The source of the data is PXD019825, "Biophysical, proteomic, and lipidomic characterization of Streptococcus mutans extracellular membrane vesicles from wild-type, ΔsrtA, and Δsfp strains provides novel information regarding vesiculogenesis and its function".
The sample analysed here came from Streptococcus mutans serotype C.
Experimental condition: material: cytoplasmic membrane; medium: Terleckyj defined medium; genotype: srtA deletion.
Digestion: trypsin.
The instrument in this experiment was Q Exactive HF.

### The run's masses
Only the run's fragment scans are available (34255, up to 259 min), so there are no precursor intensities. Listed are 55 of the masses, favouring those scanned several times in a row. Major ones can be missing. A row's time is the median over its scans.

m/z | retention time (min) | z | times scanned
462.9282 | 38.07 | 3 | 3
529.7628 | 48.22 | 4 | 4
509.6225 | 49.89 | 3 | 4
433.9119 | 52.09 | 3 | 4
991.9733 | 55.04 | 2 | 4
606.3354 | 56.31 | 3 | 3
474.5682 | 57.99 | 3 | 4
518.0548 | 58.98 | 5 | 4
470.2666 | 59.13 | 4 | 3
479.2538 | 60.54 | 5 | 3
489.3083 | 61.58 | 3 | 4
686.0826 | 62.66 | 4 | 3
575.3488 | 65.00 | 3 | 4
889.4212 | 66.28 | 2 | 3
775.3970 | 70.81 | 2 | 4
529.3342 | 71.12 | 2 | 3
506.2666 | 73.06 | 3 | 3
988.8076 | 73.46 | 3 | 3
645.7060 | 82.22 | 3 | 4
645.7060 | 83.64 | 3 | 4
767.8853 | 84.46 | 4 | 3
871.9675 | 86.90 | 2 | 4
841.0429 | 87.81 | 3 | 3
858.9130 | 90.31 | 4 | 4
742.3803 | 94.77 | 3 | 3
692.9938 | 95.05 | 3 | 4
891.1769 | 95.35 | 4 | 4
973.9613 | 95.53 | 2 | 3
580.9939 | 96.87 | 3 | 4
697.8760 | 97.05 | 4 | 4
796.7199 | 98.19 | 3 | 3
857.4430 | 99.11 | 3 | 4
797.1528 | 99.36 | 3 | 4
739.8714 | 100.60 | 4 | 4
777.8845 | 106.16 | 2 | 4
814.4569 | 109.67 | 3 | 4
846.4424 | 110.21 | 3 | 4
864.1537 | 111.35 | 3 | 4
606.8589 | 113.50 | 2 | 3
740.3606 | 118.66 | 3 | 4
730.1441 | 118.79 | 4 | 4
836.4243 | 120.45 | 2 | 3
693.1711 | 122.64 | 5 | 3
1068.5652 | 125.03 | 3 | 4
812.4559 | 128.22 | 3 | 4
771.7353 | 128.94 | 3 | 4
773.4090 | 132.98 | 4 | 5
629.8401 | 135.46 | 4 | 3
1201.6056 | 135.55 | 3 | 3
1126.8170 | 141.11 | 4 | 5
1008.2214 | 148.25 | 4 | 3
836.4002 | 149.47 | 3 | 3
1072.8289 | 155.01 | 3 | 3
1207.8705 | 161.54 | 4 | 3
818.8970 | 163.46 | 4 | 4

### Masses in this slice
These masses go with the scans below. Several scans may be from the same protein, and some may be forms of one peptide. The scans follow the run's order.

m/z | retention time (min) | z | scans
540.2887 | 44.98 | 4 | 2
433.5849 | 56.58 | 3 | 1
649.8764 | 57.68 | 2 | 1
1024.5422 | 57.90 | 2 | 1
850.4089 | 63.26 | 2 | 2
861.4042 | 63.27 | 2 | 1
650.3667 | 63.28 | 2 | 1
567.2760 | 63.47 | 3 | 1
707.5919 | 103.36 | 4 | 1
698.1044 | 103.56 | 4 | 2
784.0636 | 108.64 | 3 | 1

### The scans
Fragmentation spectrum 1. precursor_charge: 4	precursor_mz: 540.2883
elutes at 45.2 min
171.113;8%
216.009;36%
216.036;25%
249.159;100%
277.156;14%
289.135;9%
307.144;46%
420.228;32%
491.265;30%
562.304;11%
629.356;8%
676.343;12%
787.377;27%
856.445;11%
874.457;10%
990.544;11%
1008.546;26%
Peak labels: 307.144 y2 +C[Carbamidomethyl]K, 420.228 y3 +L, 491.265 y4 +A, 562.304 y5 +A, 676.343 y6 +N, 874.457 y8 +PT, 277.156 b2 +YI, 289.135 y2-H2O, 856.445 y8-H2O, 249.159 a2
Call: YILEAHKTAGSLPTNAALC[Carbamidomethyl]K - 0.90
Source protein: Phosphoglucomutase (IGS65_002860, A0AAX1K4R5)

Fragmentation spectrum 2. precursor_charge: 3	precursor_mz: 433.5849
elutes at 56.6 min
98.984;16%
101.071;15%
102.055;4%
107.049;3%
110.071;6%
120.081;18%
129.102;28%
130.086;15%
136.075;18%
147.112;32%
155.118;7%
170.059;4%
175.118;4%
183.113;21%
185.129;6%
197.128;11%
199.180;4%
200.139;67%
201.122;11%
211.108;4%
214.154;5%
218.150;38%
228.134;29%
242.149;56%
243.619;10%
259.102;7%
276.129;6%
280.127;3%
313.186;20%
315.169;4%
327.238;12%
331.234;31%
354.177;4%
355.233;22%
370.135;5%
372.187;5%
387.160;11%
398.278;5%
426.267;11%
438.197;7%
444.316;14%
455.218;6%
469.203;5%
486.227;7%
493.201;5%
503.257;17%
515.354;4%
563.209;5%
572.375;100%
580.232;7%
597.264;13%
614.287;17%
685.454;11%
Peak labels: 147.112 y1 +K, 218.150 y2 +A, 331.234 y3 +I, 444.316 y4 +I, 515.354 y5 +A, 572.375 y6 +G, 685.454 y7 +I, 228.134 b2 +NL, 315.169 b3 +S, 372.187 b4 +G, 486.227 b5 +N, 614.287 b6 +Q, 129.102 y1-H2O, 130.086 y1-NH3, 201.122 y2-NH3, 211.108 b2-NH3, 354.177 b4-H2O, 469.203 b5-NH3, 597.264 b6-NH3, 200.139 a2, 185.129 int AI, 214.154 int QI-CO, 242.149 int QI, 259.102 int SGN, 355.233 int IGAI, 387.160 int SGNQ, 101.071 imm(Q)
Call: NLSGNQIGAIIAK - 0.99
Source protein: Phosphoglucomutase (IGS65_002860, A0AAX1K4R5)

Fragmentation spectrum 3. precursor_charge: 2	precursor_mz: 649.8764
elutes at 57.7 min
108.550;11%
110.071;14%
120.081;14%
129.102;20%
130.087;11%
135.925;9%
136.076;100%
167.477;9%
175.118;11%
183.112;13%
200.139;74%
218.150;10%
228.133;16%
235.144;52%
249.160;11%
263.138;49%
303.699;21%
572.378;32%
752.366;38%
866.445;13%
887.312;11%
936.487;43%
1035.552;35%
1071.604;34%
Same neutral mass as scan 2, in a different charge state. Recurring here: that scan's b2, y2 and y6.
Peak labels: 218.150 y2 +AK, 572.378 y6, 1071.604 y11, 228.133 b2 +NL, 129.102 y1-H2O, 130.087 y1-NH3, 200.139 a2
Call: NLSGNQIGAIIAK - 0.90
Source protein: Phosphoglucomutase (IGS65_002860, A0AAX1K4R5)

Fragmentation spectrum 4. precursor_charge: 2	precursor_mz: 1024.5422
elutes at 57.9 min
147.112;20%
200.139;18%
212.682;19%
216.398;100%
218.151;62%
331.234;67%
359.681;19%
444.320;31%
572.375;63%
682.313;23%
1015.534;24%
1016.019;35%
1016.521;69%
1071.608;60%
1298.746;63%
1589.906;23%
Compared with scan 3, this peptide measures about 749.33 Da heavier. Recurring here: that scan's y2, y6 and y11.
Peak labels: 147.112 y1 +K, 218.151 y2 +A, 331.234 y3 +I, 444.320 y4 +I, 572.375 y6 +GA, 1071.608 y11, 1298.746 y13 +NL, 1589.906 y15 +YK, 682.313 b13 2+, 200.139 y2-H2O, 1015.534 parent-H2O 2+, 1016.019 parent-NH3 2+, 1016.521 parent-NH3 2+ 13C
Call: QADGSYKNLSGNQIGAIIAK - 0.90
Source protein: Phosphoglucomutase (IGS65_002860, A0AAX1K4R5)

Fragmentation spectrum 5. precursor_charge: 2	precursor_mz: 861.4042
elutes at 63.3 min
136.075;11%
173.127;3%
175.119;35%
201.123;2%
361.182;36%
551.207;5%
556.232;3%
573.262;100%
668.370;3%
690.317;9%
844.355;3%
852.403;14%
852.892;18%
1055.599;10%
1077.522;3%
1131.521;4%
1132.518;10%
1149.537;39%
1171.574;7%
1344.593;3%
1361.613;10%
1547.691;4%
Peak labels: 175.119 y1 +R, 361.182 y3 +AD, 573.262 y5 +PD, 551.207 b5, 1149.537 b11, 1361.613 b13 +PD, 1547.691 b15 +AD, 556.232 y5-NH3, 1131.521 b11-H2O, 1132.518 b11-NH3, 1344.593 b13-NH3, 852.403 parent-H2O 2+, 852.892 parent-NH3 2+
Call: QVDADVLVATDPDADR with a sodium ion in place of a proton (+21.982 Da) (unlocalised) - 0.40
Source protein: Phosphoglucomutase (IGS65_002860, A0AAX1K4R5), if the peptide is right

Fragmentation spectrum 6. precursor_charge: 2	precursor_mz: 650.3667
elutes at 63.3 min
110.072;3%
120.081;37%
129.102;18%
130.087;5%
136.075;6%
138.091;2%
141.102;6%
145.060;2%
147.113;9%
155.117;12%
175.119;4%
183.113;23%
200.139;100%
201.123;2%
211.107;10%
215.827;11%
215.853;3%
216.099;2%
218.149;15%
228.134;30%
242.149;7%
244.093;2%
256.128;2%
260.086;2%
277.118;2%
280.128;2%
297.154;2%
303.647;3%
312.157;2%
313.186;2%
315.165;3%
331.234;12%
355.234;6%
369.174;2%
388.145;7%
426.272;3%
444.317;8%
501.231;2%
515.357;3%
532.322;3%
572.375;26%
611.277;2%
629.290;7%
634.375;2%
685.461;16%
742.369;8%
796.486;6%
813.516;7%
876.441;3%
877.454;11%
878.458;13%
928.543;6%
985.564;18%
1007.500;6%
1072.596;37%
Against scan 3, this peptide measures about 0.98 Da heavier. The peaks in common include scan 3's b2, y2 and y6. Moved by the same mass: scan 3's y11 to 1072.596.
Peak labels: 147.113 y1 +K, 218.149 y2 +A, 331.234 y3 +I, 444.317 y4 +I, 515.357 y5 +A, 572.375 y6 +G, 685.461 y7 +I, 813.516 y8 +Q, 928.543 y9 +N[Deamidated], 985.564 y10 +G, 1072.596 y11 +S, 228.134 b2 +NL, 315.165 b3 +S, 129.102 y1-H2O, 130.087 y1-NH3, 201.123 y2-NH3, 796.486 y8-NH3, 211.107 b2-NH3, 297.154 b3-H2O, 200.139 a2, 145.060 int SG, 216.099 int N[Deamidated]Q-CO, 242.149 int QI, 244.093 int N[Deamidated]Q, 260.086 int SGN[Deamidated], 355.234 int IGAI, 388.145 int SGN[Deamidated]Q
Call: NLSGN[Deamidated]QIGAIIAK - 0.98
Source protein: Phosphoglucomutase (IGS65_002860, A0AAX1K4R5)

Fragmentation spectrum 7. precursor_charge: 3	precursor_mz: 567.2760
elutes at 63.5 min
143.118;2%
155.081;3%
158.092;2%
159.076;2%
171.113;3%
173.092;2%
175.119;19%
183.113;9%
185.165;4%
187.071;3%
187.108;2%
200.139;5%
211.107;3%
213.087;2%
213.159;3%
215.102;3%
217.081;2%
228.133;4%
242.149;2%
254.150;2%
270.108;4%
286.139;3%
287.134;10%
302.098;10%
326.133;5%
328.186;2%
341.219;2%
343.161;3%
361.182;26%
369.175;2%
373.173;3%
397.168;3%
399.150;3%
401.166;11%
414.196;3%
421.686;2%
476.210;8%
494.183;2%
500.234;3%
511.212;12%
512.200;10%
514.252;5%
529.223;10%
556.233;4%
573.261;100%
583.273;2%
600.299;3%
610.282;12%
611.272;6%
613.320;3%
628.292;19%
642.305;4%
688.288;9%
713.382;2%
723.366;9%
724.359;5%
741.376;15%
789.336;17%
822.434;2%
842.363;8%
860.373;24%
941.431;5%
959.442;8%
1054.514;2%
Peak labels: 175.119 y1 +R, 361.182 y3 +AD, 476.210 y4 +D, 573.261 y5 +P, 287.134 y5 2+, 688.288 y6 +D, 789.336 y7 +T, 860.373 y8 +A, 959.442 y9 +V, 228.133 b2 +QV, 343.161 b3 +D, 414.196 b4 +A, 529.223 b5 +D, 628.292 b6 +V, 741.376 b7 +L, 158.092 y1-NH3, 556.233 y5-NH3, 842.363 y8-H2O, 421.686 y8-H2O 2+, 941.431 y9-H2O, 1054.514 y10-H2O, 211.107 b2-NH3, 326.133 b3-NH3, 397.168 b4-NH3, 511.212 b5-H2O, 512.200 b5-NH3, 610.282 b6-H2O, 611.272 b6-NH3, 723.366 b7-H2O, 822.434 b8-H2O, 200.139 a2, 600.299 a6, 713.382 a7, 143.118 int VA-CO, 155.081 int AT-H2O, 159.076 int DA-CO, 171.113 int VA, 173.092 int AT, 185.165 int VL-CO, 187.071 int DA, 187.108 int VD-CO, 213.087 int DP, 213.159 int VL, 215.102 int VD, 217.081 int TD, 286.139 int VDA, 302.098 int DAD, 328.186 int DVL, 399.150 int DPDA, 401.166 int VDAD
Call: QVDADVLVATDPDADR - 0.99
Source protein: Phosphoglucomutase (IGS65_002860, A0AAX1K4R5)

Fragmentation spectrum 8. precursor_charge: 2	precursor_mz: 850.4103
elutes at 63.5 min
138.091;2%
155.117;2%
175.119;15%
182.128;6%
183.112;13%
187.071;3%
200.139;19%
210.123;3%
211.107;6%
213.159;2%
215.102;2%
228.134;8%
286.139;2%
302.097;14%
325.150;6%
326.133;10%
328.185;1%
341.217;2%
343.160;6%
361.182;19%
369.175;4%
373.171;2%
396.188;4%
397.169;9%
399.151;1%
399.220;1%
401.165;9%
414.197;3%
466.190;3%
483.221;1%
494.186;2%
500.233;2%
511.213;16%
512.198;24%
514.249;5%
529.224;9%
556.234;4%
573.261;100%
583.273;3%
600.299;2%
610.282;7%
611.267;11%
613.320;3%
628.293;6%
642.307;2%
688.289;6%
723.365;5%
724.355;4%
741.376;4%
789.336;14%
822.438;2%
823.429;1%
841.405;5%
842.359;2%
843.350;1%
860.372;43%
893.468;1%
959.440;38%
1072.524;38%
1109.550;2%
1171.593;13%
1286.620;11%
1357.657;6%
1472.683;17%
Same neutral mass as scan 7, in a different charge state and at about the same time. Recurring here: that scan's b7, y1, y3, y5, y6, y7, y8 and y9.
Peak labels: 175.119 y1 +R, 361.182 y3 +AD, 573.261 y5 +PD, 688.289 y6 +D, 789.336 y7 +T, 860.372 y8 +A, 959.440 y9 +V, 1072.524 y10 +L, 1171.593 y11 +V, 1286.620 y12 +D, 1357.657 y13 +A, 1472.683 y14 +D, 228.134 b2 +QV, 343.160 b3 +D, 414.197 b4 +A, 529.224 b5 +D, 628.293 b6 +V, 741.376 b7 +L, 556.234 y5-NH3, 842.359 y8-H2O, 843.350 y8-NH3, 210.123 b2-H2O, 211.107 b2-NH3, 325.150 b3-H2O, 326.133 b3-NH3, 396.188 b4-H2O, 397.169 b4-NH3, 511.213 b5-H2O, 512.198 b5-NH3, 610.282 b6-H2O, 611.267 b6-NH3, 723.365 b7-H2O, 724.355 b7-NH3, 822.438 b8-H2O, 893.468 b9-H2O, 1109.550 b11-H2O, 200.139 a2, 600.299 a6, 841.405 parent-H2O 2+, 187.071 int DA, 213.159 int VL, 215.102 int VD, 286.139 int VDA, 302.097 int DAD, 328.185 int DVL, 399.151 int DPDA, 399.220 int ADVL, 401.165 int VDAD
Call: QVDADVLVATDPDADR - 0.99
Source protein: Phosphoglucomutase (IGS65_002860, A0AAX1K4R5)

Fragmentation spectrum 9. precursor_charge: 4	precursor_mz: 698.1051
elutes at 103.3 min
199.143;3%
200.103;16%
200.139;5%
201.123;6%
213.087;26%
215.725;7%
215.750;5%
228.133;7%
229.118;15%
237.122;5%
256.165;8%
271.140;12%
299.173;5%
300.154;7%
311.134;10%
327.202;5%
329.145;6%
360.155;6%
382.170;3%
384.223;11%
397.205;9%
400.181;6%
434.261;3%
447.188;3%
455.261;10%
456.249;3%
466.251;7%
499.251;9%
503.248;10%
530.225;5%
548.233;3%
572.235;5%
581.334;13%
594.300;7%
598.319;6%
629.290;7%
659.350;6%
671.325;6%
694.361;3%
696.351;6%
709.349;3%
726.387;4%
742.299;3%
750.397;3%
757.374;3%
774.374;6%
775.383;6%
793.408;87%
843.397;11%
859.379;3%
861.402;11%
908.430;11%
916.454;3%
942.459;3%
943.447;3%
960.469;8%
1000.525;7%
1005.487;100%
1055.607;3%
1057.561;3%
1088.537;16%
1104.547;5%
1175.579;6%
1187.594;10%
Peak labels: 434.261 y4, 581.334 y5 +F, 696.351 y6 +D, 793.408 y7 +P, 397.205 y7 2+, 908.430 y8 +D, 1005.487 y9 +P, 503.248 y9 2+, 1104.547 y10 +V, 1175.579 y11 +A, 256.165 b3 +ALA, 384.223 b4 +Q, 455.261 b5 +A, 659.350 b7 +GF, 774.374 b8 +D, 861.402 b9 +S, 960.469 b10 +V, 1088.537 b11 +Q, 1187.594 b12 +V, 775.383 y7-H2O, 843.397 b9-H2O, 942.459 b10-H2O, 943.447 b10-NH3, 199.143 int VV, 200.103 int AQ, 200.139 int VQ-CO, 201.123 int TV, 213.087 int PD, 228.133 int VQ, 229.118 int VE, 271.140 int AQA, 299.173 int QAV, 300.154 int VEA, 311.134 int EAQ-H2O, 327.202 int VQV, 329.145 int EAQ, 360.155 int PDF, 400.181 int EAQA, 447.188 int PDFS, 548.233 int PDFST, 572.235 int PDPDF
Call: ALAQAGFDSVQVVEAQAVPDPDFSTVK - 0.99
Source protein: Phosphoglucomutase (IGS65_002860, A0AAX1K4R5)

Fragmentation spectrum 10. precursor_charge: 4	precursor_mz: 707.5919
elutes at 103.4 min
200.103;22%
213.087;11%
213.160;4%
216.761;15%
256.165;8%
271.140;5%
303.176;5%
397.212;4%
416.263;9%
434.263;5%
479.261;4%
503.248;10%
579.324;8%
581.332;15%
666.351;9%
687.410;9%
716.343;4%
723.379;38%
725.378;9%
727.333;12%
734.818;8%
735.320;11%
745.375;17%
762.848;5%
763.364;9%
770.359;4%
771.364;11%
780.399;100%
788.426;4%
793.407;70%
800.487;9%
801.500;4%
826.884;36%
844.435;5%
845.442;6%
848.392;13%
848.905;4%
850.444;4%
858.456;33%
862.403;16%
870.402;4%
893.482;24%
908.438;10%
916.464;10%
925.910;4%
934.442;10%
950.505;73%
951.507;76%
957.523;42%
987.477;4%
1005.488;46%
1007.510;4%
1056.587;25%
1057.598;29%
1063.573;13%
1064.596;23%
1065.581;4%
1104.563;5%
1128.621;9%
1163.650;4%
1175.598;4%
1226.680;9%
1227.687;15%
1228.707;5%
Peak labels: 434.263 y4, 581.332 y5 +F, 793.407 y7 +PD, 397.212 y7 2+, 908.438 y8 +D, 1005.488 y9 +P, 503.248 y9 2+, 1104.563 y10 +V, 1175.598 y11 +A, 870.402 y16 2+, 934.442 y17 2+ +Q, 256.165 b3 +ALA, 987.477 y9-H2O, 925.910 y17-NH3 2+
Call: ALAQAGFDSVQVVEAQAVPDPDFSTVK with a calcium ion in place of two protons (+37.947 Da) (unlocalised) - 0.40
Source protein: Phosphoglucomutase (IGS65_002860, A0AAX1K4R5), if the peptide is right

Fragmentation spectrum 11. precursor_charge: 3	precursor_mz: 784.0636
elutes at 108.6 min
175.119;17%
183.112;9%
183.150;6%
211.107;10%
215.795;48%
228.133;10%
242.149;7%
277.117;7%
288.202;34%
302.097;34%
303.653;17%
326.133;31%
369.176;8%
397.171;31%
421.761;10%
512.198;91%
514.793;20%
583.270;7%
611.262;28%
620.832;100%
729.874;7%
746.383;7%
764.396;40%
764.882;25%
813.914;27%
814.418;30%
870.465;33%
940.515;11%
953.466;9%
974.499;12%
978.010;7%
Peak labels: 175.119 y1 +R, 288.202 y2 +I, 421.761 y7 2+, 514.793 y9 2+ +AD, 620.832 y11 2+ +PD, 764.396 y14 2+ +ATD, 813.914 y15 2+ +V, 870.465 y16 2+ +L, 211.107 b2 +[Gln->pyro-Glu]-QV, 326.133 b3 +D, 397.171 b4 +A, 512.198 b5 +D, 611.262 b6 +V, 940.515 y8-NH3, 183.112 a2, 369.176 a4, 583.270 a6, 302.097 int DAD, 814.418 y15 2+ 13C
Call: [Gln->pyro-Glu]-QVDADVLVATDPDADRLGVEIR - 0.90
Source protein: Phosphoglucomutase (IGS65_002860, A0AAX1K4R5)

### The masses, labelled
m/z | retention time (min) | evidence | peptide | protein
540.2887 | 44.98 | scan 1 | YILEAHKTAGSLPTNAALC[Carbamidomethyl]K | Phosphoglucomutase (A0AAX1K4R5)
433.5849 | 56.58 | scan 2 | NLSGNQIGAIIAK | Phosphoglucomutase (A0AAX1K4R5)
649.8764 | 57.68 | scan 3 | NLSGNQIGAIIAK | Phosphoglucomutase (A0AAX1K4R5)
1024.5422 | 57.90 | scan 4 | QADGSYKNLSGNQIGAIIAK | Phosphoglucomutase (A0AAX1K4R5)
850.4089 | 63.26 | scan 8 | QVDADVLVATDPDADR | Phosphoglucomutase (A0AAX1K4R5)
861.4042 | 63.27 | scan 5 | QVDADVLVATDPDADR with a sodium ion in place of a proton (+21.982 Da); the site is not settled (only a guess) | Phosphoglucomutase (A0AAX1K4R5), if the peptide is right
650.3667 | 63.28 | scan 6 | NLSGN[Deamidated]QIGAIIAK | Phosphoglucomutase (A0AAX1K4R5)
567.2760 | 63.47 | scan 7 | QVDADVLVATDPDADR | Phosphoglucomutase (A0AAX1K4R5)
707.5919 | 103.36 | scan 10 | ALAQAGFDSVQVVEAQAVPDPDFSTVK with a calcium ion in place of two protons (+37.947 Da); the site is not settled (only a guess) | Phosphoglucomutase (A0AAX1K4R5), if the peptide is right
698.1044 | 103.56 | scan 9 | ALAQAGFDSVQVVEAQAVPDPDFSTVK | Phosphoglucomutase (A0AAX1K4R5)
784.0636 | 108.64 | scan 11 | [Gln->pyro-Glu]-QVDADVLVATDPDADRLGVEIR | Phosphoglucomutase (A0AAX1K4R5)

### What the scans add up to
- Scans 1, 2, 3, 4, 6, 7, 8, 9 and 11: 6 peptides of Phosphoglucomutase (IGS65_002860, A0AAX1K4R5). These scans cover residues 248-274 and 293-354 of its 571 residues. Scans 5 and 10 may belong here too.